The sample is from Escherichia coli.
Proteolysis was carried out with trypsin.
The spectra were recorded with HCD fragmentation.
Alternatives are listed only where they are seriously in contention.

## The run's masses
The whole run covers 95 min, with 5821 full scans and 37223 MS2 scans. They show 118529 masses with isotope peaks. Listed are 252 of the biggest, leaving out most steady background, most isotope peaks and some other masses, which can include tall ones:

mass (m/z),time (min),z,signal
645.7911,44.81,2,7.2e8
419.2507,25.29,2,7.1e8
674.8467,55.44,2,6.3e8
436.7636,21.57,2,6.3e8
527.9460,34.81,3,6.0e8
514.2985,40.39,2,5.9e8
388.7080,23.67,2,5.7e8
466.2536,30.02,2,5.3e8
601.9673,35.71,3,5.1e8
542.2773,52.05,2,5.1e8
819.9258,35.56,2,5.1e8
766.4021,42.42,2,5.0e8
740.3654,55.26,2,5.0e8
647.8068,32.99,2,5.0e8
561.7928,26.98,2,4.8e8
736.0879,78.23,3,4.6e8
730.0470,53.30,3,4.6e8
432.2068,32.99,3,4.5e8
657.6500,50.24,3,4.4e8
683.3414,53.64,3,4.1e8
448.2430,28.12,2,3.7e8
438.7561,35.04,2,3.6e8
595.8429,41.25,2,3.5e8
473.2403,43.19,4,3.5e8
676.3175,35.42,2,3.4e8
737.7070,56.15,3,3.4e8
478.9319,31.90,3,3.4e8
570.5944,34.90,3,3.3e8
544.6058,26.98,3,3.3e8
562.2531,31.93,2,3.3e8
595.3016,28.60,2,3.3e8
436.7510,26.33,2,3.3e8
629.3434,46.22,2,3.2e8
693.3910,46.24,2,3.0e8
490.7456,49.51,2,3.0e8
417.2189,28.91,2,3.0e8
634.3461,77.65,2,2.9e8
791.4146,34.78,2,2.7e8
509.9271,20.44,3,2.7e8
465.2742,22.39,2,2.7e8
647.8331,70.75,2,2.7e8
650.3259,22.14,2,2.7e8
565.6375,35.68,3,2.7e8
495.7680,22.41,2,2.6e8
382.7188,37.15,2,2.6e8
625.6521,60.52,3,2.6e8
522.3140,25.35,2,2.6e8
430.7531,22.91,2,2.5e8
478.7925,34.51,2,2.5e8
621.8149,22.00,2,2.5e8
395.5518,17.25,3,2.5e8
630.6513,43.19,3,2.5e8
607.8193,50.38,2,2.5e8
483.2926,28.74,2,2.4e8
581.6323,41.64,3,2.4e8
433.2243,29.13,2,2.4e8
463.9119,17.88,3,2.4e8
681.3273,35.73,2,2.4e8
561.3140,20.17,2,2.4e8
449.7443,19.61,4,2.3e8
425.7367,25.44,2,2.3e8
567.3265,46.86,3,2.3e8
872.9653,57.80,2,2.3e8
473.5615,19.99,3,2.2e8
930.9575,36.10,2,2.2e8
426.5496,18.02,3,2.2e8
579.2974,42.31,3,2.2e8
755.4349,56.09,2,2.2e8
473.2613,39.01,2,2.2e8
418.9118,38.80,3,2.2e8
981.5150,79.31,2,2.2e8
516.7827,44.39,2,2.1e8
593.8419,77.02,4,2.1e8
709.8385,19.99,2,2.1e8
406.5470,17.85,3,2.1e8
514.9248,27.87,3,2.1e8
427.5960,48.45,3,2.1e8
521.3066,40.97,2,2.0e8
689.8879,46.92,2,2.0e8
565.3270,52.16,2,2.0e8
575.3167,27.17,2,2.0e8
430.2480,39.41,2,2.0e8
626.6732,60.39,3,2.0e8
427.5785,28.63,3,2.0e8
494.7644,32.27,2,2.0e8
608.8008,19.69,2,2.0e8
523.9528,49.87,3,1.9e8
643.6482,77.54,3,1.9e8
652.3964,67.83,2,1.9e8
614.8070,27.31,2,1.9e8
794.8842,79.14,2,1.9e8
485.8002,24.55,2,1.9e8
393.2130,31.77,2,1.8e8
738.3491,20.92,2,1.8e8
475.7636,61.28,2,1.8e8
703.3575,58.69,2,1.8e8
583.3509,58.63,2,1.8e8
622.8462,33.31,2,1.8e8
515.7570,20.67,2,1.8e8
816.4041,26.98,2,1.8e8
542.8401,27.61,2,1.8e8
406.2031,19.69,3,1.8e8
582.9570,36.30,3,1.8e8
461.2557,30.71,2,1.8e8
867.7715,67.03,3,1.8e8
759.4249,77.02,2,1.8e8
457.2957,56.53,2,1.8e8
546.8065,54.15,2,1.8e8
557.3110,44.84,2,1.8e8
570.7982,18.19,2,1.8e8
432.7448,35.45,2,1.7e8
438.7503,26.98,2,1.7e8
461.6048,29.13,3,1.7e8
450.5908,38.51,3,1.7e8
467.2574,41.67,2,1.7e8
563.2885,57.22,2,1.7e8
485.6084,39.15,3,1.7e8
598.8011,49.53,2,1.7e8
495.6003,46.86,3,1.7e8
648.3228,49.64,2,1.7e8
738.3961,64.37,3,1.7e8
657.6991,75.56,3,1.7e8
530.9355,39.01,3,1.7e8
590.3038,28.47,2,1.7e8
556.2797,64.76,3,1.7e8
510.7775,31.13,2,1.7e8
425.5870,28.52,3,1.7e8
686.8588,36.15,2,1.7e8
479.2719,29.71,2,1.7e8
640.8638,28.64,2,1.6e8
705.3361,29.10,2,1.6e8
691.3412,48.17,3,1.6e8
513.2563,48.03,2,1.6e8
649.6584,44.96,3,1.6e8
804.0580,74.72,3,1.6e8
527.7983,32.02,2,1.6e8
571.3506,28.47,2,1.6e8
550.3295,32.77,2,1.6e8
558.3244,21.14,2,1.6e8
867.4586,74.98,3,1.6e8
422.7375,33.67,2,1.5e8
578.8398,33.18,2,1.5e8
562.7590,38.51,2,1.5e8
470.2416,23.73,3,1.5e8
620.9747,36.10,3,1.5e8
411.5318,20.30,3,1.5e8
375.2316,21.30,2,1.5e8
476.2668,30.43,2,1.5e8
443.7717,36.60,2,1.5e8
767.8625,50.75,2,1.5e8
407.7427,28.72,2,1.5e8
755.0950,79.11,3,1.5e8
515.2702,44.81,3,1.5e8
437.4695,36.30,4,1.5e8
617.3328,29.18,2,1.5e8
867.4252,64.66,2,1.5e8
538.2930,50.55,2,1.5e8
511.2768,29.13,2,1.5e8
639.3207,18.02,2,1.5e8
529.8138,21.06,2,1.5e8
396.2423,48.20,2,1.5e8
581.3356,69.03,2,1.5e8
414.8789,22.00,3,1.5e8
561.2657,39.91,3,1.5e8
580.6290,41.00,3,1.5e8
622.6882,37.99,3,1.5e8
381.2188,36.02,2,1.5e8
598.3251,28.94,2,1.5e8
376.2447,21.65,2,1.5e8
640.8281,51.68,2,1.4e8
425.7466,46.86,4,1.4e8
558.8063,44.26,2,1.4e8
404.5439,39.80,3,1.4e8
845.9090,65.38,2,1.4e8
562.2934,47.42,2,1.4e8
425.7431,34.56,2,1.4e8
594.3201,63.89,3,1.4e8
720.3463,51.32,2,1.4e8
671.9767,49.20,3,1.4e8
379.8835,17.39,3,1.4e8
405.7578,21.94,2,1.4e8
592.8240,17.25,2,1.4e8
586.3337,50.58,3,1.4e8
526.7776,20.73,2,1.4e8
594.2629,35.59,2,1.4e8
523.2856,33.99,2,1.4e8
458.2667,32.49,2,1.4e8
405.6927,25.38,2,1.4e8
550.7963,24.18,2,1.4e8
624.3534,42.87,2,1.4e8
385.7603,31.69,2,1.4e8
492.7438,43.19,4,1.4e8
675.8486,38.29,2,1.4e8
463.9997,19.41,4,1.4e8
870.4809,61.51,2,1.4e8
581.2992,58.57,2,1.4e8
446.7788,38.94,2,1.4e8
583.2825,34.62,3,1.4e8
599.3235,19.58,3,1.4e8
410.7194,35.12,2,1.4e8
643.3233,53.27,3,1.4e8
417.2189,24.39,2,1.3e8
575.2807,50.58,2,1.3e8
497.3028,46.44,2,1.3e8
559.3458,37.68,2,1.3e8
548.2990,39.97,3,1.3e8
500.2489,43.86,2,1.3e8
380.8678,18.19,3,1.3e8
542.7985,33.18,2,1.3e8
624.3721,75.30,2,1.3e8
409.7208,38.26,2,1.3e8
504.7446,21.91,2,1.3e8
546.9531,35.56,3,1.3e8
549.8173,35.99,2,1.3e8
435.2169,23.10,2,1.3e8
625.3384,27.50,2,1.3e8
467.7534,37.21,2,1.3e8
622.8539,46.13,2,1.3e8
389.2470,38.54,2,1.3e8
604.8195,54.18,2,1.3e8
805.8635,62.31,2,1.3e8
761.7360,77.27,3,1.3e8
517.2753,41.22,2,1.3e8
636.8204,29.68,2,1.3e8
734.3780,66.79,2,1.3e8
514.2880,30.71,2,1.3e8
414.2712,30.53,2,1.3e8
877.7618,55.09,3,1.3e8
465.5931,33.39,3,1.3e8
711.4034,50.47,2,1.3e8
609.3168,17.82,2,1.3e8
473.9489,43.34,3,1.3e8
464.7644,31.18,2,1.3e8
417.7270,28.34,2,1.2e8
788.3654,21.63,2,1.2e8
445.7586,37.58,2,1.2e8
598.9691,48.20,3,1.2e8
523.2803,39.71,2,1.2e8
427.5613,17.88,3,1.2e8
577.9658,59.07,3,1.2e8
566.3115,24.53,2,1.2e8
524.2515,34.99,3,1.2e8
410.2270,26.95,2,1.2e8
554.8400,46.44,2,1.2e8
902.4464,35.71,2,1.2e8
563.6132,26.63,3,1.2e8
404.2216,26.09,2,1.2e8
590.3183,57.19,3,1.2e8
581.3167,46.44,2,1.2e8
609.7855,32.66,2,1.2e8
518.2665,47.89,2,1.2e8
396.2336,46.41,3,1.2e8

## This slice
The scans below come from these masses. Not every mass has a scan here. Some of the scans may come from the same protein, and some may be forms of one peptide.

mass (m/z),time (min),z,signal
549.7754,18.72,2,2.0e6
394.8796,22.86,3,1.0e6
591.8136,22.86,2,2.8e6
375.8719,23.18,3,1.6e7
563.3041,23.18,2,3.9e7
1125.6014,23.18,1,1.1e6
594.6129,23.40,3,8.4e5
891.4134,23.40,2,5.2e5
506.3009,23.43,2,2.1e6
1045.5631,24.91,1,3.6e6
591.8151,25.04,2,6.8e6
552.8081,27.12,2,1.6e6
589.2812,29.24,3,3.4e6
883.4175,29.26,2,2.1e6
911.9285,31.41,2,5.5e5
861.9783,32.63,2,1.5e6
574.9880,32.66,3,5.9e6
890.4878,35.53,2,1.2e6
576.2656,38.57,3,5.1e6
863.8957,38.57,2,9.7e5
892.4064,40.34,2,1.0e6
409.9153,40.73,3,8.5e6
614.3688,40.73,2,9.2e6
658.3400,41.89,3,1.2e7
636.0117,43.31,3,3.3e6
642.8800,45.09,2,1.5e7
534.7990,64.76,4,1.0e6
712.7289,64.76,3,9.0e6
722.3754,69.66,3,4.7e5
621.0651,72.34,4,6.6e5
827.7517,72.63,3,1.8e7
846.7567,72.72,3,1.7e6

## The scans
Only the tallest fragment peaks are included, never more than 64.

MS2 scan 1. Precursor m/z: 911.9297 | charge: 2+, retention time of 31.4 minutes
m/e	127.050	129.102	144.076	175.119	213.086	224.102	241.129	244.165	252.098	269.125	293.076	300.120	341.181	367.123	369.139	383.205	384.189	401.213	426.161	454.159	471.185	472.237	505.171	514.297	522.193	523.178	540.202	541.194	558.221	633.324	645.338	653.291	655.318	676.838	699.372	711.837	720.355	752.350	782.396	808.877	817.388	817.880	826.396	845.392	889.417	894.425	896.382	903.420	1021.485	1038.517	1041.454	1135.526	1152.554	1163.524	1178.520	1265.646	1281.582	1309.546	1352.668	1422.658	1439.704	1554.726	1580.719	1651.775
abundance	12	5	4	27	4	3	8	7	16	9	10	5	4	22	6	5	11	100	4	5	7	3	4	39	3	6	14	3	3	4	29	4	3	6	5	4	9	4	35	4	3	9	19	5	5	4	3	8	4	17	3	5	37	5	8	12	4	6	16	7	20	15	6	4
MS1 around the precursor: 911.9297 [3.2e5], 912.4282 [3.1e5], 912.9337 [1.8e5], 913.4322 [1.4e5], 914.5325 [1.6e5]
Possible sequences:
  [Carbamidomethyl]-NPDSSLNQQHMLPER 0.30
Source protein: Uncharacterized protein YhhA (yhhA, P0ADX7), if the peptide is right
Identified fragments: a1 (144.076); y1 (175.119); internal PD (213.086); a2 (241.129); b2-NH3 (252.098); b2 (269.125); internal PDS (300.120); b3-NH3 (367.123); y3-H2O (383.205); y3-NH3 (384.189); y3 (401.213); b4-NH3 (454.159); b4 (471.185); y4 (514.297); b5-H2O (540.202); b5-NH3 (541.194); b5 (558.221); y10++ (633.324); y5 (645.338); b6-H2O (653.291); y11++ (676.838); y12++ (720.355); y6 (782.396); y14-H2O++ (817.388); y14-NH3++ (817.880); y14++ (826.396); b8-NH3 (896.382); parent-NH3++ (903.420); y8-NH3 (1021.485); y8 (1038.517); b9 (1041.454); y9-NH3 (1135.526); y9 (1152.554); b10 (1178.520); y10 (1265.646); b11 (1309.546); y11 (1352.668); b12 (1422.658); y12 (1439.704); y13 (1554.726); y14 (1651.775)

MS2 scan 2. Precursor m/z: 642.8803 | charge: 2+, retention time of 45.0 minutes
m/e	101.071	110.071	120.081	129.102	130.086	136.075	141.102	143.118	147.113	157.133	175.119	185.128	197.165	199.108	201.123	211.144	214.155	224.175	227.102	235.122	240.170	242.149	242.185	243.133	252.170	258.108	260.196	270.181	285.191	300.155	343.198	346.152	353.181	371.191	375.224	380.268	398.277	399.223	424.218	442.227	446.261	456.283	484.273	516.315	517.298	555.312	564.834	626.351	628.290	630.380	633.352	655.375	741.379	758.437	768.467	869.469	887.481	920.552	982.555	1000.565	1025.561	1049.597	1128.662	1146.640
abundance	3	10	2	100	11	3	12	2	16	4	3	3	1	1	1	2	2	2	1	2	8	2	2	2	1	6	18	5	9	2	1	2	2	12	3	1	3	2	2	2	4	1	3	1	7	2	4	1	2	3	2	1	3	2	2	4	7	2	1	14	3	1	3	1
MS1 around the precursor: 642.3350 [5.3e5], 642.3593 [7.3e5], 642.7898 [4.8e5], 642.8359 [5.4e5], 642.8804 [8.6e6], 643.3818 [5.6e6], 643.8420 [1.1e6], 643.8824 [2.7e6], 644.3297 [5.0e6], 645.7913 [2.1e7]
Possible sequences:
  [Carbamidomethyl]-VKLEQIAADIK 0.85
Source protein: Chaperone SurA (surA, P0ABZ8)
Identified fragments: imm(Q) (101.071); a1 (129.102); y1-NH3 (130.086); y1 (147.113); internal IA-CO (157.133); internal IA (185.128); internal QI-CO (214.155); internal QI (242.149); y2-H2O (242.185); internal LE (243.133); internal EQ (258.108); y2 (260.196); b2 (285.191); internal ADI (300.155); internal LEQ-H2O (353.181); internal LEQ (371.191); y3 (375.224); b3-H2O (380.268); b3 (398.277); internal EQIA (442.227); y4 (446.261); internal LEQI (484.273); y5 (517.298); y10++ (564.834); y6 (630.380); b5 (655.375); y7 (758.437); b6 (768.467); y8-H2O (869.469); y8 (887.481); y9-H2O (982.555); y9 (1000.565); b9 (1025.561); y10 (1128.662)

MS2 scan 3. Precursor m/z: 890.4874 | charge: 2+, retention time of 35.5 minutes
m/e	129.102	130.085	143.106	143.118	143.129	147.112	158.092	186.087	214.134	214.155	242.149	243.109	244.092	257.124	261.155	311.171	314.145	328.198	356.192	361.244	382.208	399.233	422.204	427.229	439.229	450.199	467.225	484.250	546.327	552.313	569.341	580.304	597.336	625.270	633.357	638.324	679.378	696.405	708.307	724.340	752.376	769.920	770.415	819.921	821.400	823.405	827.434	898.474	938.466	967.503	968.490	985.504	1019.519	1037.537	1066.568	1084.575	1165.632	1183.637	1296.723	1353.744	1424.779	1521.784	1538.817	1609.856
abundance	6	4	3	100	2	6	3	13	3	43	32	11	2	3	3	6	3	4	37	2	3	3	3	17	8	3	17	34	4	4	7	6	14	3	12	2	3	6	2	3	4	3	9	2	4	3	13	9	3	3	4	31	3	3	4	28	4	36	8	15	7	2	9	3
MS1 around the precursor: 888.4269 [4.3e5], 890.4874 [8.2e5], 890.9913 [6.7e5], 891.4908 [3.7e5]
Possible sequences:
  [Carbamidomethyl]-LANAGIVVSAGHSNATLK 0.85
Source protein: N-acetylglucosamine-6-phosphate deacetylase (nagA, P0AF19)
Identified fragments: y1-H2O (129.102); y1-NH3 (130.085); a1 (143.118); y1 (147.112); internal AN-CO (158.092); internal AN (186.087); a2 (214.155); b2 (242.149); internal NAG (243.109); internal ANA (257.124); internal ANAG (314.145); a3 (328.198); b3 (356.192); y3 (361.244); a4 (399.233); b4 (427.229); b5-NH3 (467.225); b5 (484.250); y5 (546.327); a6 (569.341); b6-NH3 (580.304); b6 (597.336); y6 (633.357); b7-NH3 (679.378); b7 (696.405); b16-NH3++ (752.376); y16++ (769.920); y7 (770.415); y8 (827.434); y9 (898.474); y10-H2O (967.503); y10-NH3 (968.490); y10 (985.504); y11-H2O (1066.568); y11 (1084.575); y12-H2O (1165.632); y12 (1183.637); y13 (1296.723); y14 (1353.744); y15 (1424.779); y16-NH3 (1521.784); y16 (1538.817); y17 (1609.856)

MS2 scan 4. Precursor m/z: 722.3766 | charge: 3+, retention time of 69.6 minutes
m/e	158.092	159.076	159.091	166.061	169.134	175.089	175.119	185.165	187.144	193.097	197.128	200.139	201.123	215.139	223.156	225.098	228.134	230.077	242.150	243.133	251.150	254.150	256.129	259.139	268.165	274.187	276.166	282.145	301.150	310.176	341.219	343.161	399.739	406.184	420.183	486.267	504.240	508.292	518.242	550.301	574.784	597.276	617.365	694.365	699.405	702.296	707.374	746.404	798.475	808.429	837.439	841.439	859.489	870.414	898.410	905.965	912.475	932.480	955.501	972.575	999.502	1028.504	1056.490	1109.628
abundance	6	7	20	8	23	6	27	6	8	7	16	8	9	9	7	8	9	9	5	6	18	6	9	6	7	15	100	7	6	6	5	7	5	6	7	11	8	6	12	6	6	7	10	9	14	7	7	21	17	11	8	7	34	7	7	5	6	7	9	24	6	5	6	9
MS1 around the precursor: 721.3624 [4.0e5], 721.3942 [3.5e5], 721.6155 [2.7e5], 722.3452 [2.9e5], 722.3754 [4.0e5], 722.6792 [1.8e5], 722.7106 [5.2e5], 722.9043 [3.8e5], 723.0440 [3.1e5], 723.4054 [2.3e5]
Possible sequences:
  SAPVHSSFGWHLIELLDTR 0.99
Source protein: Chaperone SurA (surA, P0ABZ8)
Identified fragments: y1-NH3 (158.092); b2 (159.076); imm(W) (159.091); internal PV-CO (169.134); y1 (175.119); internal PV (197.128); internal IE-CO (215.139); internal HL-CO (223.156); internal HS (225.098); a3 (228.134); internal IE (243.133); internal HL (251.150); b3 (256.129); y2-NH3 (259.139); internal APV (268.165); y2 (276.166); y4-H2O (486.267); b11++ (597.276); y5 (617.365); y6 (746.404); y14++ (837.439); y7 (859.489); b9 (870.414); y15++ (905.965); y16++ (955.501); y8 (972.575); b10 (1056.490); y9 (1109.628)

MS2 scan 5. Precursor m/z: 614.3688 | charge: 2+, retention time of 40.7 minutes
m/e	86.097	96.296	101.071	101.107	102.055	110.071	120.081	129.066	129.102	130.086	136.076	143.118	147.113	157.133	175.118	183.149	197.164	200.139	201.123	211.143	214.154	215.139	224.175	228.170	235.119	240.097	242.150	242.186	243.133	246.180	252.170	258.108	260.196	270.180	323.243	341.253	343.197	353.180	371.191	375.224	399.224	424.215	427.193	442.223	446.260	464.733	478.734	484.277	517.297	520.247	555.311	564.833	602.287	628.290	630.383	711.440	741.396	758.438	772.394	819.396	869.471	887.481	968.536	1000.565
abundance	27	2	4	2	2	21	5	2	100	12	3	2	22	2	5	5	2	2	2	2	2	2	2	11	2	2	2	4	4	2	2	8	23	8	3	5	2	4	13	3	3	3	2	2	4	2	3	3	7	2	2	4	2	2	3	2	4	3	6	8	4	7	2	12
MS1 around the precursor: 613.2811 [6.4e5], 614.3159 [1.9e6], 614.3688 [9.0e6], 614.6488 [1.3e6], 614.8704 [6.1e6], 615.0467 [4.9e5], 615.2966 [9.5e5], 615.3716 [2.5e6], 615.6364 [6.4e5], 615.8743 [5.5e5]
Relative to scan 2, this peptide measures about 57.02 Da lighter. The peaks in common include that scan's y3, y4, y5, y6, y7, y8, y9 and y10++. Moved by the same mass: that scan's b2 to 228.170, b3 to 341.253, b6 to 711.440, b9 to 968.536.
Possible sequences:
  VKLEQIAADIK 0.99
Source protein: Chaperone SurA (surA, P0ABZ8)
Identified fragments: imm(L/I) (86.097); imm(Q) (101.071); imm(K) (101.107); imm(E) (102.055); y1-H2O (129.102); y1-NH3 (130.086); y1 (147.113); b2-NH3 (211.143); b2 (228.170); y2-H2O (242.186); internal AAD (258.108); y2 (260.196); b3-H2O (323.243); b3 (341.253); internal LEQ-H2O (353.180); internal LEQ (371.191); y3 (375.224); y4 (446.260); internal LEQI (484.277); y5 (517.297); y10++ (564.833); y6 (630.383); b6 (711.440); y7 (758.438); y8-H2O (869.471); y8 (887.481); b9 (968.536); y9 (1000.565)
Likely also present: RYAEIADHLGLSAPGDR, 3+, precursor 614.32. Ions: y1 (175.118); b4 (520.247); y6 (602.287); y8 (772.394); b7 (819.396)

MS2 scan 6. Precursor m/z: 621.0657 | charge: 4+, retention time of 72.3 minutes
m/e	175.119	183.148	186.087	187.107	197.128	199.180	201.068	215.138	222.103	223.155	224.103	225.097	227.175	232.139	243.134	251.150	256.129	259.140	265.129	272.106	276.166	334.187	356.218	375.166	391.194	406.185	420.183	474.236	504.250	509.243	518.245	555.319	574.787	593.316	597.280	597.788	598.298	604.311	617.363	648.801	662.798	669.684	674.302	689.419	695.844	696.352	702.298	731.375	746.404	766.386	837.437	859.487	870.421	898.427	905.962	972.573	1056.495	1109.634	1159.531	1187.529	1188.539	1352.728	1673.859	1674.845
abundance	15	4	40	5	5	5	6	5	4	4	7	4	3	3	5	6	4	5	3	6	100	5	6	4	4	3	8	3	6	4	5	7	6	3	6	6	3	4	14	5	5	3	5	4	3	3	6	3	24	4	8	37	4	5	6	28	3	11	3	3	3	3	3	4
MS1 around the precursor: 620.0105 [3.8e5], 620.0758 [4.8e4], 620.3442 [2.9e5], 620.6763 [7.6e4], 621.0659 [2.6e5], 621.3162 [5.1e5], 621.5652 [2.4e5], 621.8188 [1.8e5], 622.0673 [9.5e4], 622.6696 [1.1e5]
Relative to scan 4, this peptide measures about 316.13 Da heavier. Recurring here: scan 4's y2, y5, y6, y7, y8, y9, y14++ and y15++.
Possible sequences:
  GQMSAPVHSSFGWHLIELLDTR 0.99
Source protein: Chaperone SurA (surA, P0ABZ8)
Identified fragments: y1 (175.119); b2 (186.087); internal PV (197.128); internal LI-CO (199.180); internal IE-CO (215.138); internal HL-CO (223.155); internal HS (225.097); internal LI (227.175); internal IE (243.134); internal HL (251.150); internal SAP (256.129); y2-NH3 (259.140); y2 (276.166); internal PVH (334.187); internal LIE (356.218); y3 (391.194); y9++ (555.319); y15+++ (604.311); y5 (617.363); y17+++ (669.684); y6 (746.404); y14++ (837.437); y7 (859.487); y15++ (905.962); y8 (972.573); y9 (1109.634); y11 (1352.728); y14 (1673.859)

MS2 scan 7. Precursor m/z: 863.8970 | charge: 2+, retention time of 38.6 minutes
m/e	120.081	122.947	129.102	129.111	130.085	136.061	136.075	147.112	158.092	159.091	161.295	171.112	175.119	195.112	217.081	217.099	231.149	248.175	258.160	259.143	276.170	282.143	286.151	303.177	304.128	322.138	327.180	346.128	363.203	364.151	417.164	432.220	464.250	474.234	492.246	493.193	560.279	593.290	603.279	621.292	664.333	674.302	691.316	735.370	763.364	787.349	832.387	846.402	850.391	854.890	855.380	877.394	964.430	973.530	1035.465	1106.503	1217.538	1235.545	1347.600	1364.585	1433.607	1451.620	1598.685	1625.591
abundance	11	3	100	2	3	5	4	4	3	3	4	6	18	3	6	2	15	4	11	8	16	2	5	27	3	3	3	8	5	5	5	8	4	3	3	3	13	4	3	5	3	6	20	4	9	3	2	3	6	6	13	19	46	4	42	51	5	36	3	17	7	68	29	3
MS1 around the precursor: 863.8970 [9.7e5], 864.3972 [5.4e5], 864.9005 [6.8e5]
Possible sequences:
  KFSEEAASWMQEQR 0.99
Source protein: Chaperone SurA (surA, P0ABZ8)
Identified fragments: imm(F) (120.081); y1-NH3 (158.092); imm(W) (159.091); y1 (175.119); internal SE (217.081); a2 (248.175); b2-H2O (258.160); b2-NH3 (259.143); b2 (276.170); y2-NH3 (286.151); y2 (303.177); b3 (363.203); internal FSE (364.151); internal SEEA (417.164); y3 (432.220); a4 (464.250); b4-H2O (474.234); b4 (492.246); internal FSEE (493.193); y4 (560.279); a5 (593.290); b5-H2O (603.279); b5 (621.292); y5 (691.316); a7 (735.370); b7 (763.364); b8-H2O (832.387); b8 (850.391); parent-H2O++ (854.890); parent-NH3++ (855.380); y6 (877.394); y7 (964.430); y8 (1035.465); y9 (1106.503); y10-H2O (1217.538); y10 (1235.545); y11 (1364.585); y12-H2O (1433.607); y12 (1451.620); y13 (1598.685)

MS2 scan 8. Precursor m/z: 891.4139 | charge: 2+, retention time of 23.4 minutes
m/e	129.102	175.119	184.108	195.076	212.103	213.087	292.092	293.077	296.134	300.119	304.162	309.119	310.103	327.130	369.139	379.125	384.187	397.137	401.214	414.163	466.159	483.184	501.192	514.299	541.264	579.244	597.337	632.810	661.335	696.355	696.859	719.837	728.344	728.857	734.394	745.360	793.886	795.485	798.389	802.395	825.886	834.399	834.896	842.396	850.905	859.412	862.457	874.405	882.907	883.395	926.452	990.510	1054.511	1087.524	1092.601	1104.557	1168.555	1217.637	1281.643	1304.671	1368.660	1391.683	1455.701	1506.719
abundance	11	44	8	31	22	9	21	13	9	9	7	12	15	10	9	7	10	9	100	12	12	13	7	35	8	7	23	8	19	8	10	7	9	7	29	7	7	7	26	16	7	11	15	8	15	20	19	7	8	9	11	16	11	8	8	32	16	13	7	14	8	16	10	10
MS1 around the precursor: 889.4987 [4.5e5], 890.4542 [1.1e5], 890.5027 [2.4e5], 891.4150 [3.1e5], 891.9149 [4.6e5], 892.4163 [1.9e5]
Possible sequences:
  NPDSSLNQQHM[Oxidation]LPER 0.99
Source protein: Uncharacterized protein YhhA (yhhA, P0ADX7)
Identified fragments: y1 (175.119); a2 (184.108); b2-NH3 (195.076); b2 (212.103); internal PD (213.087); internal PDS (300.119); y2 (304.162); b3-H2O (309.119); b3-NH3 (310.103); b3 (327.130); y3-NH3 (384.187); b4-NH3 (397.137); y3 (401.214); b4 (414.163); b5-H2O (483.184); b5 (501.192); y4 (514.299); y5-CH4SO (597.337); y10-NH3++ (632.810); y5 (661.335); y12-NH3++ (719.837); y6-CH4SO (734.394); y6 (798.389); y14-CH4SO++ (802.395); y14-NH3++ (825.886); y14++ (834.399); y14++ isotope (834.896); parent-CH4SO++ (859.412); y7-CH4SO (862.457); parent-NH3++ (882.907); y7 (926.452); y8-CH4SO (990.510); y8 (1054.511); y9-CH4SO (1104.557); y9 (1168.555); y10-CH4SO (1217.637); y10 (1281.643); y11-CH4SO (1304.671); y11 (1368.660); y12 (1455.701)

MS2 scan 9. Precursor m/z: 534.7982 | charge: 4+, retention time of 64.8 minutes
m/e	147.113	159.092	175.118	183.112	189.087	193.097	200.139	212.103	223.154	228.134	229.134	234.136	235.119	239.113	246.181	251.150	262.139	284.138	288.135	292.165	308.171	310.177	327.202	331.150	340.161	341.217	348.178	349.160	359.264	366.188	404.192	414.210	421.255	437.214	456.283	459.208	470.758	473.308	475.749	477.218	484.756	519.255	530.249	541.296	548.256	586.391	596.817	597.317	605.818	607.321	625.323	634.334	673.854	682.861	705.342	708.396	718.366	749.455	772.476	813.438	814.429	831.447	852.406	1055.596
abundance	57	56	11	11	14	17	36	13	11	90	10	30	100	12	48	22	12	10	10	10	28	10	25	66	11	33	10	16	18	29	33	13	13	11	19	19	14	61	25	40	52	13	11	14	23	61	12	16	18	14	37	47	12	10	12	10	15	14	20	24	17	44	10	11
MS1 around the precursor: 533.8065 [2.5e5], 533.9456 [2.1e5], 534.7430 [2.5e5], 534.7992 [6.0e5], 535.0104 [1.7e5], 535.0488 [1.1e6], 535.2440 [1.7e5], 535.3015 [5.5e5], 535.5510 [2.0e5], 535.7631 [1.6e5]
Possible sequences:
  HPNQALGLHLEGPWLNLVK 0.99
Source protein: N-acetylglucosamine-6-phosphate deacetylase (nagA, P0AF19)
Identified fragments: y1 (147.113); imm(W) (159.092); internal LN-CO (200.139); internal PN (212.103); internal LH-CO (223.154); internal LN (228.134); b2 (235.119); b4++ (239.113); y2 (246.181); internal LH (251.150); internal PW (284.138); internal GLH (308.171); internal NLV (327.202); b3-H2O (331.150); internal PNQ (340.161); internal LNL (341.217); b3 (349.160); y3 (359.264); internal WLN (414.210); internal LGLH (421.255); internal HLEG (437.214); y4-NH3 (456.283); b4-H2O (459.208); y4 (473.308); b9-H2O++ (475.749); b4 (477.218); b9++ (484.756); b5-H2O (530.249); b10++ (541.296); b5 (548.256); y5 (586.391); b11-H2O++ (596.817); b11-H2O++ isotope (597.317); b11++ (605.818); b12-H2O++ (625.323); b12++ (634.334); b13-H2O++ (673.854); b13++ (682.861); b7 (718.366); y6 (772.476); b8-H2O (813.438); b8 (831.447); y9 (1055.596)

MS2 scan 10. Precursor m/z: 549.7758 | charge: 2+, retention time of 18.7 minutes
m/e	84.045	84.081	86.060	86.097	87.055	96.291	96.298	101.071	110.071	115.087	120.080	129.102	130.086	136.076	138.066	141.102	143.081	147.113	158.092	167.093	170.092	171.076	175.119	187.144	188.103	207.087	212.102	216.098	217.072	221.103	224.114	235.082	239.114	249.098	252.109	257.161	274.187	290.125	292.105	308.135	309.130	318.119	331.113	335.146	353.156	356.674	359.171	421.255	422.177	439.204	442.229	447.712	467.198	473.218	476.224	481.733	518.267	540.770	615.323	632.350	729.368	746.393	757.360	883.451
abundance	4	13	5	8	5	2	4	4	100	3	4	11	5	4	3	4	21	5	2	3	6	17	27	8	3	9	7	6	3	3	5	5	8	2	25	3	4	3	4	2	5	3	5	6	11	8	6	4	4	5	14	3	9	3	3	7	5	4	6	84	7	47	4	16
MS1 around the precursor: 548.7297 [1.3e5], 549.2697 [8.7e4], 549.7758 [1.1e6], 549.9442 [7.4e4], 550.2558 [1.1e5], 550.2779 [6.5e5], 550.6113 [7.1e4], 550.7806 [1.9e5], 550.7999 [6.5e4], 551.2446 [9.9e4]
Possible sequences:
  [Carbamidomethyl]-GTHNPNFVR 0.70
Source protein: N-acetylglucosamine-6-phosphate deacetylase (nagA, P0AF19), if the peptide is right
Identified fragments: a1 (87.055); imm(H) (110.071); imm(F) (120.080); y1-NH3 (158.092); y1 (175.119); a2 (188.103); internal NP (212.102); b2 (216.098); internal TH-H2O (221.103); internal HN-CO (224.114); internal TH (239.114); internal HN (252.109); y2-NH3 (257.161); y2 (274.187); b3-H2O (335.146); b3 (353.156); internal PNF (359.171); y3 (421.255); a4 (439.204); y7++ (442.229); b4 (467.198); y4-NH3 (518.267); parent-H2O++ (540.770); y5-NH3 (615.323); y5 (632.350); y6-NH3 (729.368); y6 (746.393); y7 (883.451)

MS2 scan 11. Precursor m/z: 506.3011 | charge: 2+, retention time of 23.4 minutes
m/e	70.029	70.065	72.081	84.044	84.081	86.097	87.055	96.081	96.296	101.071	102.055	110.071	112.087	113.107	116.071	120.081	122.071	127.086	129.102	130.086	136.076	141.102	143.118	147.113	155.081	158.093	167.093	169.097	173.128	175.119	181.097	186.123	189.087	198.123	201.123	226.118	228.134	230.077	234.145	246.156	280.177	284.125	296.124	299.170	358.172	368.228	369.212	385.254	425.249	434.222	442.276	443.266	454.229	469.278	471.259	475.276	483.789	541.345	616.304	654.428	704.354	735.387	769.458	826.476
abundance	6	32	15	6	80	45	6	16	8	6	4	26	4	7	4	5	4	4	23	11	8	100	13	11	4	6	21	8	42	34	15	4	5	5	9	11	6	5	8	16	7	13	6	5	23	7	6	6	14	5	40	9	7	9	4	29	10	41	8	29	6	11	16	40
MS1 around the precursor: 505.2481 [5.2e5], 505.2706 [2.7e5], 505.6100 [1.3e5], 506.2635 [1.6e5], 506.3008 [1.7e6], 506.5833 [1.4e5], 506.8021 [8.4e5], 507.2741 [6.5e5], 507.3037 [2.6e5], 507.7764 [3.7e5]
Possible sequences:
  [Carbamidomethyl]-KGDIVGPIR 0.90
Source protein: Chaperone SurA (surA, P0ABZ8)
Identified fragments: imm(P) (70.065); imm(V) (72.081); imm(K-NH3) (84.081); imm(L/I) (86.097); imm(R-NH3) (112.087); y1-NH3 (158.093); y1 (175.119); b1 (186.123); b2-NH3 (226.118); b3 (358.172); y3-NH3 (368.228); y3 (385.254); y4-NH3 (425.249); y4 (442.276); b4-NH3 (454.229); b4 (471.259); y5 (541.345); y6 (654.428); y7 (769.458); y8 (826.476)

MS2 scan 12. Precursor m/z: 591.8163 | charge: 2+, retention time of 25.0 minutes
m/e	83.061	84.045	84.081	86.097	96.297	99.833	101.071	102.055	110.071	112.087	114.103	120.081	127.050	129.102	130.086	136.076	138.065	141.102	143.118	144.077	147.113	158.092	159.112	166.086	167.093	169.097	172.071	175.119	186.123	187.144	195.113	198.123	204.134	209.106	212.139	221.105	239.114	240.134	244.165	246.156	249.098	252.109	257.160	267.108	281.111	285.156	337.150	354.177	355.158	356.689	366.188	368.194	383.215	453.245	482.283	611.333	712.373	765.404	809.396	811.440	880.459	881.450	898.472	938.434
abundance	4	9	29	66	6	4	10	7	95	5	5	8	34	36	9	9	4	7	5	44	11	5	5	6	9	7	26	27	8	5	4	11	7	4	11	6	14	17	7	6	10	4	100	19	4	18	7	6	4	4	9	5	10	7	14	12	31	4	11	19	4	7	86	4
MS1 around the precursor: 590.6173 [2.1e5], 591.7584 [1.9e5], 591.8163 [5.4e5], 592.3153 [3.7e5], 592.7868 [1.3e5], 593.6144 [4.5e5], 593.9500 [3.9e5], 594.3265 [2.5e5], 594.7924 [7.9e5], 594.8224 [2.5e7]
Possible sequences:
  [Carbamidomethyl]-NISVTEVHAR 0.85
Source protein: Chaperone SurA (surA, P0ABZ8)
Identified fragments: imm(E-H2O) (84.045); imm(L/I) (86.097); imm(E) (102.055); imm(H) (110.071); imm(R-NH3) (112.087); a1 (144.077); y1-NH3 (158.092); b1 (172.071); y1 (175.119); y2 (246.156); a2 (257.160); b2 (285.156); b3-H2O (354.177); b3-NH3 (355.158); y6++ (356.689); y3-NH3 (366.188); y3 (383.215); b4-H2O (453.245); y4 (482.283); y6 (712.373); y7 (811.440); y8-H2O (880.459); y8-NH3 (881.450); y8 (898.472)

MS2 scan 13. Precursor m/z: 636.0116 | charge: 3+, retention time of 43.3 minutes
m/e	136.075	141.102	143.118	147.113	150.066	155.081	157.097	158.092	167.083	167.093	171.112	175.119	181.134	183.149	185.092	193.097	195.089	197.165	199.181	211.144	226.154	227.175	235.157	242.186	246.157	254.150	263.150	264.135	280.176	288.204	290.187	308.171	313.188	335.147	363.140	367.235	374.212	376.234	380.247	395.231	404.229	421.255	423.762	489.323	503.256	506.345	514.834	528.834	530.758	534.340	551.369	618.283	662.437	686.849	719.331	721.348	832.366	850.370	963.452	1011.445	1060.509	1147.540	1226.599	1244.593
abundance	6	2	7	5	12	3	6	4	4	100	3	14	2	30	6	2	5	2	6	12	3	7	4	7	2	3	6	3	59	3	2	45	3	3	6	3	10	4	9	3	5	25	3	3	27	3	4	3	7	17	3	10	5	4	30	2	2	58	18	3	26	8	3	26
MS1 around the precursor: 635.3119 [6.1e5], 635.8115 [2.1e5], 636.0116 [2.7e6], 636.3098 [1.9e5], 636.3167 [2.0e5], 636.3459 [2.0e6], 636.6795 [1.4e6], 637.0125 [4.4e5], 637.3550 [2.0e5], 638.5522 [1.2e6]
Possible sequences:
  [Carbamidomethyl]-HILLKPSPIMTDEQAR 0.70
  H[Carbamidomethyl]ILLKPSPIMTDEQAR 0.20
The peaks do not settle the modification site.
Source protein: Chaperone SurA (surA, P0ABZ8)
Identified fragments (best match): internal PS-CO (157.097); y1-NH3 (158.092); internal PS-H2O (167.083); a1 (167.093); y1 (175.119); internal PI-CO (183.149); internal PS (185.092); b1 (195.089); internal IL-CO (199.181); internal PI (211.144); internal KP (226.154); internal IL (227.175); internal LK (242.186); y2 (246.157); a2 (280.176); b2 (308.171); internal KPS (313.188); y3 (374.212); b6++ (380.247); internal PSPI (395.231); b3 (421.255); b7++ (423.762); y4 (503.256); a4 (506.345); b9++ (528.834); y9++ (530.758); b4 (534.340); y5 (618.283); b5 (662.437); y12++ (686.849); y6 (719.331); y7-H2O (832.366); y7 (850.370); y8 (963.452); y9 (1060.509); y10 (1147.540); y11 (1244.593)

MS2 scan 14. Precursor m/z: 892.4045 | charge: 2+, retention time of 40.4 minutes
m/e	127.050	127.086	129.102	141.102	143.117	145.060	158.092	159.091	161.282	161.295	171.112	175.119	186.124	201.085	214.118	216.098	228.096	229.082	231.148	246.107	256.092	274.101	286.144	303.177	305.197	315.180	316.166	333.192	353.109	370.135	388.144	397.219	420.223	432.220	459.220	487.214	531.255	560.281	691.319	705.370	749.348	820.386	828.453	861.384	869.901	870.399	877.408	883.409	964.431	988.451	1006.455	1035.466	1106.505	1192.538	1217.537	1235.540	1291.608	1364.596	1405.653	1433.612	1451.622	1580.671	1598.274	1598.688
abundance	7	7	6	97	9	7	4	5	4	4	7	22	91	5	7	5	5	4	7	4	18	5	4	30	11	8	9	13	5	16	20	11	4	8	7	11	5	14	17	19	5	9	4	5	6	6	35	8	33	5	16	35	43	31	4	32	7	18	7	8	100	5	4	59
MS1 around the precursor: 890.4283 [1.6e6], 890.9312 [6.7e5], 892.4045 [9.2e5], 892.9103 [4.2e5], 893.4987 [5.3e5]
Against scan 7, the neutral mass is about 57.01 Da heavier. Shared peaks include that scan's y5, y7, y8, y9, y10, y11, y12 and y13. Shifted by that mass: that scan's b2 to 333.192, b3 to 420.223, b7 to 820.386.
Possible sequences:
  [Carbamidomethyl]-KFSEEAASWMQEQR 0.90
Source protein: Chaperone SurA (surA, P0ABZ8)
Identified fragments: y1-NH3 (158.092); imm(W) (159.091); y1 (175.119); b1 (186.124); internal EA (201.085); y2 (303.177); a2 (305.197); b2-H2O (315.180); b2-NH3 (316.166); b2 (333.192); b3 (420.223); y3 (432.220); b4-H2O (531.255); y4 (560.281); y5 (691.319); b6 (749.348); b7 (820.386); parent-H2O++ (883.409); y7 (964.431); y8 (1035.466); y9 (1106.505); y10-H2O (1217.537); y10 (1235.540); y11 (1364.596); y12-H2O (1433.612); y12 (1451.622); y13-H2O (1580.671); y13 (1598.688)

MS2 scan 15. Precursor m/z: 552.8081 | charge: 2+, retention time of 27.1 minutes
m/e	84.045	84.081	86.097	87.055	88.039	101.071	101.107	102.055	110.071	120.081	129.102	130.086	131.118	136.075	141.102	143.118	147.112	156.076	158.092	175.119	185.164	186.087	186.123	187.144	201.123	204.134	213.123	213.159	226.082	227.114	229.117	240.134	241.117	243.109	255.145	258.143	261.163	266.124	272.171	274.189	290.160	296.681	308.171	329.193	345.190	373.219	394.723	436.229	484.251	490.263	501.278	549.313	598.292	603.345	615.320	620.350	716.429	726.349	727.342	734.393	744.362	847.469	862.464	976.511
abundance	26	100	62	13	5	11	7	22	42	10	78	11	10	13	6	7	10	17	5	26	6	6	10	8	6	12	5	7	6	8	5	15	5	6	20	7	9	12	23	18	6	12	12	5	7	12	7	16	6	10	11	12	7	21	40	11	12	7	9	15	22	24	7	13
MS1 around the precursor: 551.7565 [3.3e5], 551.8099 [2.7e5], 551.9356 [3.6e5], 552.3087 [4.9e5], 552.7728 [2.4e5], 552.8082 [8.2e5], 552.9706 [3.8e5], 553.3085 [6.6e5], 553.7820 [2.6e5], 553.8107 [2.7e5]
Possible sequences:
  KEMIISEVR 0.99
Source protein: Chaperone SurA (surA, P0ABZ8)
Identified fragments: imm(E-H2O) (84.045); imm(K-NH3) (84.081); imm(L/I) (86.097); a1 (101.107); imm(E) (102.055); y1-NH3 (158.092); y1 (175.119); b2-H2O (240.134); b2-NH3 (241.117); b2 (258.143); y2 (274.189); y4 (490.263); y5 (603.345); y6 (716.429); y7 (847.469); y8 (976.511)

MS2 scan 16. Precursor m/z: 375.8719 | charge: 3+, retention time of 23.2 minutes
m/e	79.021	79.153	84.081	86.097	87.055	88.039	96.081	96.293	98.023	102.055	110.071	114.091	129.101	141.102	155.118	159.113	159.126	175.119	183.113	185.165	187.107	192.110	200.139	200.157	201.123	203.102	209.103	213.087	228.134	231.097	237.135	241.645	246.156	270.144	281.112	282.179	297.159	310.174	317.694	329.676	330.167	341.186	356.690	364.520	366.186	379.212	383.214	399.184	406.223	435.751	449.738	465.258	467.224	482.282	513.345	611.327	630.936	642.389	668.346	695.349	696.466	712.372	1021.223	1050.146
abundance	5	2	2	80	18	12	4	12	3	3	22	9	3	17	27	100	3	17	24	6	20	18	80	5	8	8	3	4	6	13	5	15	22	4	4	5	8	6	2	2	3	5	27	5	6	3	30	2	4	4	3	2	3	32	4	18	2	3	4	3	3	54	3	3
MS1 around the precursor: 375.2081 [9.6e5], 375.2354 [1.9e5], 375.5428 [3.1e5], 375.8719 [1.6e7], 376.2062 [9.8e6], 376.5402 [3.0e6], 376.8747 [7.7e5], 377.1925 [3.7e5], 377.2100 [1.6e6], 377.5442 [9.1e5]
Against scan 12, this peptide measures about 57.02 Da lighter. Shared peaks include scan 12's y1, y2, y3, y4, y6 and y6++. Moved by the same mass: scan 12's b2 to 228.134.
Possible sequences:
  NISVTEVHAR 0.99
Source protein: Chaperone SurA (surA, P0ABZ8)
Identified fragments: imm(L/I) (86.097); a1 (87.055); imm(E) (102.055); imm(H) (110.071); internal SV-CO (159.113); y1 (175.119); internal IS-H2O (183.113); internal SV (187.107); y3++ (192.110); a2 (200.139); internal IS (201.123); internal TE-CO (203.102); internal HA (209.103); internal TE-H2O (213.087); b2 (228.134); internal TE (231.097); internal VH (237.135); y4++ (241.645); y2 (246.156); internal VTE (330.167); y6++ (356.690); y3-NH3 (366.186); y3 (383.214); y7++ (406.223); y8++ (449.738); y4-NH3 (465.258); internal TEVH (467.224); y4 (482.282); y5 (611.327); y6-NH3 (695.349); y6 (712.372)

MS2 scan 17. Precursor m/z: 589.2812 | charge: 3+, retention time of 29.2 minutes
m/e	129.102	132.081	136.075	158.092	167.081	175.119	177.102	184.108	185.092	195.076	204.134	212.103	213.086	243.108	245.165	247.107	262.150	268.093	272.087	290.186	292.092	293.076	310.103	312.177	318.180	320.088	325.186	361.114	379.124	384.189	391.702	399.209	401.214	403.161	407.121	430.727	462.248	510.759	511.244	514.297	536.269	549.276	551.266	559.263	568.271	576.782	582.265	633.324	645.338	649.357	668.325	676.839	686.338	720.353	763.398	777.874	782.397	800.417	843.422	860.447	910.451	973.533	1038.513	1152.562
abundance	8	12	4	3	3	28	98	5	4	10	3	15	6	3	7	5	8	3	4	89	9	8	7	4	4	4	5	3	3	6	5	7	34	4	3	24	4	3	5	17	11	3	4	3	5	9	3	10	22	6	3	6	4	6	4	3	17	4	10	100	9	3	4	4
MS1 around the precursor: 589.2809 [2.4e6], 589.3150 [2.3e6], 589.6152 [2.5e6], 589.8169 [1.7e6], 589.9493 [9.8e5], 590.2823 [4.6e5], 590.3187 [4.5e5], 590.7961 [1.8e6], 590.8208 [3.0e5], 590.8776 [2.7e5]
Compared with scan 8, this peptide measures about 15.99 Da lighter. Recurring here: scan 8's b2, y1, y3 and y4. Shifted by that mass: that scan's y5 to 645.338, y6 to 782.397, y7 to 910.451, y8 to 1038.513, y9 to 1152.562.
Possible sequences:
  NPDSSLNQQHMLPER 0.99
Source protein: Uncharacterized protein YhhA (yhhA, P0ADX7)
Identified fragments: y1-NH3 (158.092); y1 (175.119); a2 (184.108); b2-NH3 (195.076); b2 (212.103); b3-NH3 (310.103); y3-NH3 (384.189); y6++ (391.702); y3 (401.214); y8-H2O++ (510.759); y8-NH3++ (511.244); y4 (514.297); y14+++ (551.266); y9-NH3++ (568.271); y9++ (576.782); y10++ (633.324); y5 (645.338); y11-NH3++ (668.325); y11++ (676.839); y12++ (720.353); y13++ (777.874); y6 (782.397); y7 (910.451); y8 (1038.513); y9 (1152.562)

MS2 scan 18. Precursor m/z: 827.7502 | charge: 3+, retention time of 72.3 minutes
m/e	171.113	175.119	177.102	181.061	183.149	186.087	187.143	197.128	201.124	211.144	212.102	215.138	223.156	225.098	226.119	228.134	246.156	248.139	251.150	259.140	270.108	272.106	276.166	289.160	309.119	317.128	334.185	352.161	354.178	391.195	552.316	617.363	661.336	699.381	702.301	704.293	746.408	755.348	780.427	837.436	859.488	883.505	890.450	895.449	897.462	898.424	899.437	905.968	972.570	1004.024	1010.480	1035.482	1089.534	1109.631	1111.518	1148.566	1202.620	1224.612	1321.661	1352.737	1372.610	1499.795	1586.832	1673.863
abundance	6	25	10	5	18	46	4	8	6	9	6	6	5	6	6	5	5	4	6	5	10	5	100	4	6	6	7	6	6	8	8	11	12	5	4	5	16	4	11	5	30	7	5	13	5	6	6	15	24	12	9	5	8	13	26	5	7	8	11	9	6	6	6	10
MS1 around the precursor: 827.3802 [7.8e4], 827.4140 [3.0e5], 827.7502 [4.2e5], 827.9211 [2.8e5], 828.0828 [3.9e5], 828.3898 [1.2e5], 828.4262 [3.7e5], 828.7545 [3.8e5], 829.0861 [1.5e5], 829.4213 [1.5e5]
The same neutral mass as scan 6, at another charge and at about the same time. Shared peaks include scan 6's y6, y7, y8, y9, y11, y14, y14++ and y15++.
Possible sequences:
  GQMSAPVHSSFGWHLIELLDTR 0.99
Source protein: Chaperone SurA (surA, P0ABZ8)
Identified fragments: y1 (175.119); b2 (186.087); internal PV (197.128); internal HL-CO (223.156); internal HS (225.098); internal HL (251.150); y2-NH3 (259.140); y2 (276.166); b3 (317.128); internal PVH (334.185); y3 (391.195); y5 (617.363); y6 (746.408); y14++ (837.436); y7 (859.488); y15++ (905.968); y8 (972.570); y17++ (1004.024); y9 (1109.631); y11 (1352.737); b13 (1372.610); y12 (1499.795); y13 (1586.832); y14 (1673.863)

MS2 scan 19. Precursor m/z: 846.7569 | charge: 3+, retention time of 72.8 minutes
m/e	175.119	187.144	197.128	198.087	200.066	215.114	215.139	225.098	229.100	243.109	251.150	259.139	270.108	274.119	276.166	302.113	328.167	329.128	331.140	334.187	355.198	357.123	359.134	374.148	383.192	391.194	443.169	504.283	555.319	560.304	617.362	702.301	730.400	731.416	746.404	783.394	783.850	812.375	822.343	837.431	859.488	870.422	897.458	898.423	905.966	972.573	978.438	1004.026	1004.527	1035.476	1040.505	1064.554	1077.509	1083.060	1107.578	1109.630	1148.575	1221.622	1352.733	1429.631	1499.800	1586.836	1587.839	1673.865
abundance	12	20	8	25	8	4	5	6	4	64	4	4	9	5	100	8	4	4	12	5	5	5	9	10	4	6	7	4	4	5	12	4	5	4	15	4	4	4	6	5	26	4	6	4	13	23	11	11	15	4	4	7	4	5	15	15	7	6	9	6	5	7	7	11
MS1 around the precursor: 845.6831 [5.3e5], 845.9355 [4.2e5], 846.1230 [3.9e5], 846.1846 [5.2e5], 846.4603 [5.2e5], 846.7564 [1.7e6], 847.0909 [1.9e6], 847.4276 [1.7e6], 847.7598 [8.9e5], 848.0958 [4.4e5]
Against scan 6, the neutral mass is about 57.02 Da heavier. The peaks in common include scan 6's y7, y8, y9, y9++, y11, y14, y14++ and y15++. Shifted by that mass: that scan's b2 to 243.109.
Possible sequences:
  [Carbamidomethyl]-GQMSAPVHSSFGWHLIELLDTR 0.70
Source protein: Chaperone SurA (surA, P0ABZ8), if the peptide is right
Identified fragments: y1 (175.119); internal PV (197.128); a2 (215.114); b2-H2O (225.098); b2 (243.109); internal HL (251.150); y2-NH3 (259.139); y2 (276.166); internal PVH (334.187); internal SAPV (355.198); b3-NH3 (357.123); b3 (374.148); y3 (391.194); b4-H2O (443.169); y9++ (555.319); y5 (617.362); y6 (746.404); b14++ (783.850); y14++ (837.431); y7 (859.488); y15-NH3++ (897.458); y15++ (905.966); y8 (972.573); y17++ (1004.026); y17++ isotope (1004.527); y19++ (1083.060); y9 (1109.630); y20++ (1148.575); y11 (1352.733); b13 (1429.631); y12 (1499.800); y13 (1586.836); y13 isotope (1587.839); y14 (1673.865)

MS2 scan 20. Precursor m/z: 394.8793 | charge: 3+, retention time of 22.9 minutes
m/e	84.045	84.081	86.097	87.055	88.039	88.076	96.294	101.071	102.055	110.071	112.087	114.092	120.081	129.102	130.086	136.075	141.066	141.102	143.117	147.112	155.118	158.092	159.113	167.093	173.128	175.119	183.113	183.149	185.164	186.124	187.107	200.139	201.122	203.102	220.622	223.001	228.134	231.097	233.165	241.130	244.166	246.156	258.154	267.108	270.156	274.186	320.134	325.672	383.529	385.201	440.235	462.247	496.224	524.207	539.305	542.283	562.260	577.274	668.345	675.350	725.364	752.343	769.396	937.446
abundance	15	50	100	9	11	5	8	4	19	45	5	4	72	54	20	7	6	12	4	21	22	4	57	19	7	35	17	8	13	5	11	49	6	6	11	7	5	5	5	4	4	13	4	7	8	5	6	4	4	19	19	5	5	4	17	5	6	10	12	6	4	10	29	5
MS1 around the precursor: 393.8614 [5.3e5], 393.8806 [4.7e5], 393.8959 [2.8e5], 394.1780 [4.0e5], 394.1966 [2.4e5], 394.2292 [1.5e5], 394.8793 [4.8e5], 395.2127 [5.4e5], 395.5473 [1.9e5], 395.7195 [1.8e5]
Against scan 16, the neutral mass is about 57.02 Da heavier. Shared peaks include scan 16's b2, y1 and y2. Shifted by that mass, divided by the ion's charge: scan 16's y3 to 440.235, y3++ to 220.622, y4 to 539.305, y4++ to 270.156, y5 to 668.345.
Possible sequences:
  NISVTEVH[Carbamidomethyl]AR 0.90
Source protein: Chaperone SurA (surA, P0ABZ8)
Identified fragments: imm(E-H2O) (84.045); imm(L/I) (86.097); a1 (87.055); imm(E) (102.055); imm(H) (110.071); imm(R-NH3) (112.087); y1-NH3 (158.092); y1 (175.119); a2 (200.139); y3++ (220.622); b2 (228.134); y2 (246.156); y4++ (270.156); y5-H2O++ (325.672); y6++ (385.201); y3 (440.235); y4 (539.305); y5 (668.345); y6 (769.396)

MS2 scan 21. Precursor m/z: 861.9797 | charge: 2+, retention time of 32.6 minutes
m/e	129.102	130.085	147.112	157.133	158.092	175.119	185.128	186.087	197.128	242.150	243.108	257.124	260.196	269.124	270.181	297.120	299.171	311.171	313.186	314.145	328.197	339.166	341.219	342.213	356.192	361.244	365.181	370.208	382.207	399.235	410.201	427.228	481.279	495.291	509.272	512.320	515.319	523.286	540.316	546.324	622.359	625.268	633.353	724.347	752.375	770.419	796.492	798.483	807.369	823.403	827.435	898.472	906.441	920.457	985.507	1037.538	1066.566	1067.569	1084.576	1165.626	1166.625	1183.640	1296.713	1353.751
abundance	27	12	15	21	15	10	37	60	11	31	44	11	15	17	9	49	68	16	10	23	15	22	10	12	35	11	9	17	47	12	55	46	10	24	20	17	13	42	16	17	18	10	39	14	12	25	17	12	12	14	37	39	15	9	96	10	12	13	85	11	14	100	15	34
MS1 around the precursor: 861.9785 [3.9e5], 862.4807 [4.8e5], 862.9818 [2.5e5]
Relative to scan 3, this peptide measures about 57.02 Da lighter. The peaks in common include that scan's y7, y8, y9, y10, y11, y12, y13 and y14. Shifted by that mass: that scan's b2 to 185.128, b3 to 299.171, b4 to 370.208, b5 to 427.228, b6 to 540.316.
Possible sequences:
  LANAGIVVSAGHSNATLK 0.99
Source protein: N-acetylglucosamine-6-phosphate deacetylase (nagA, P0AF19)
Identified fragments: y1-H2O (129.102); y1-NH3 (130.085); y1 (147.112); a2 (157.133); internal AN-CO (158.092); b2 (185.128); internal AN (186.087); internal AGI (242.150); internal NAG (243.108); internal ANA (257.124); y2 (260.196); internal GIV (270.181); b3 (299.171); internal ANAG (314.145); internal AGIV (341.219); a4 (342.213); internal NAGI (356.192); y3 (361.244); b4 (370.208); a5 (399.235); b5-NH3 (410.201); b5 (427.228); a6 (512.320); b6-NH3 (523.286); b6 (540.316); y5 (546.324); b7-NH3 (622.359); y6 (633.353); y7 (770.419); y8 (827.435); y9 (898.472); y10 (985.507); y11-H2O (1066.566); y11-H2O isotope (1067.569); y11 (1084.576); y12-H2O (1165.626); y12-NH3 (1166.625); y12 (1183.640); y13 (1296.713); y14 (1353.751)

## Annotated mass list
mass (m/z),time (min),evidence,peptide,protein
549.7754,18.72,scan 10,[Carbamidomethyl]-GTHNPNFVR (uncertain),"nagA, if the peptide is right"
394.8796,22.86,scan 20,NISVTEVH[Carbamidomethyl]AR,surA
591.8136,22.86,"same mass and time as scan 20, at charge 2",NISVTEVH[Carbamidomethyl]AR,surA
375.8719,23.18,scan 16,NISVTEVHAR,surA
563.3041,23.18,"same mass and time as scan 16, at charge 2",NISVTEVHAR,surA
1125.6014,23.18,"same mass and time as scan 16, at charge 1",NISVTEVHAR,surA
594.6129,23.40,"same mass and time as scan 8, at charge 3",NPDSSLNQQHM[Oxidation]LPER,yhhA
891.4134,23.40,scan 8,NPDSSLNQQHM[Oxidation]LPER,yhhA
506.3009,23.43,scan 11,[Carbamidomethyl]-KGDIVGPIR,surA
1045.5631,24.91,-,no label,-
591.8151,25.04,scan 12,[Carbamidomethyl]-NISVTEVHAR,surA
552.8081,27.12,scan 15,KEMIISEVR,surA
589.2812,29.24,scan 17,NPDSSLNQQHMLPER,yhhA
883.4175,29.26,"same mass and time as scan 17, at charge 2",NPDSSLNQQHMLPER,yhhA
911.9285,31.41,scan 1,[Carbamidomethyl]-NPDSSLNQQHMLPER (only a guess),"yhhA, if the peptide is right"
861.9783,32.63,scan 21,LANAGIVVSAGHSNATLK,nagA
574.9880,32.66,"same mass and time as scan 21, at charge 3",LANAGIVVSAGHSNATLK,nagA
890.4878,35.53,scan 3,[Carbamidomethyl]-LANAGIVVSAGHSNATLK,nagA
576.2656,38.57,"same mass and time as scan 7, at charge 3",KFSEEAASWMQEQR,surA
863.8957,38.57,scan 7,KFSEEAASWMQEQR,surA
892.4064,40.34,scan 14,[Carbamidomethyl]-KFSEEAASWMQEQR,surA
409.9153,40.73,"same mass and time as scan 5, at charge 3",VKLEQIAADIK,surA
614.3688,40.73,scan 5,VKLEQIAADIK,surA
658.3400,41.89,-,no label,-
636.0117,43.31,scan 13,[Carbamidomethyl]-HILLKPSPIMTDEQAR (site uncertain),surA
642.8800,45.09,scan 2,[Carbamidomethyl]-VKLEQIAADIK,surA
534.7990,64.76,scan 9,HPNQALGLHLEGPWLNLVK,nagA
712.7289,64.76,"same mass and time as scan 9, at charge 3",HPNQALGLHLEGPWLNLVK,nagA
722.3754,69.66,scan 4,SAPVHSSFGWHLIELLDTR,surA
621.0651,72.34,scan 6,GQMSAPVHSSFGWHLIELLDTR,surA
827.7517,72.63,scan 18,GQMSAPVHSSFGWHLIELLDTR,surA
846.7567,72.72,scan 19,[Carbamidomethyl]-GQMSAPVHSSFGWHLIELLDTR (uncertain),"surA, if the peptide is right"

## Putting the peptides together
- Scans 2, 4, 5, 6, 7, 11, 12, 13, 14, 15, 16, 18 and 20: 8 peptides of Chaperone SurA (surA, P0ABZ8). These scans cover residues 134-142, 252-260, 279-315, 363-384 and 405-418 of its 428 residues. Scan 19 may belong here too.
- Scans 3, 9 and 21: 2 peptides of N-acetylglucosamine-6-phosphate deacetylase (nagA, P0AF19). These scans cover residues 121-139 and 184-201 of its 382 residues. Scan 10 may belong here too.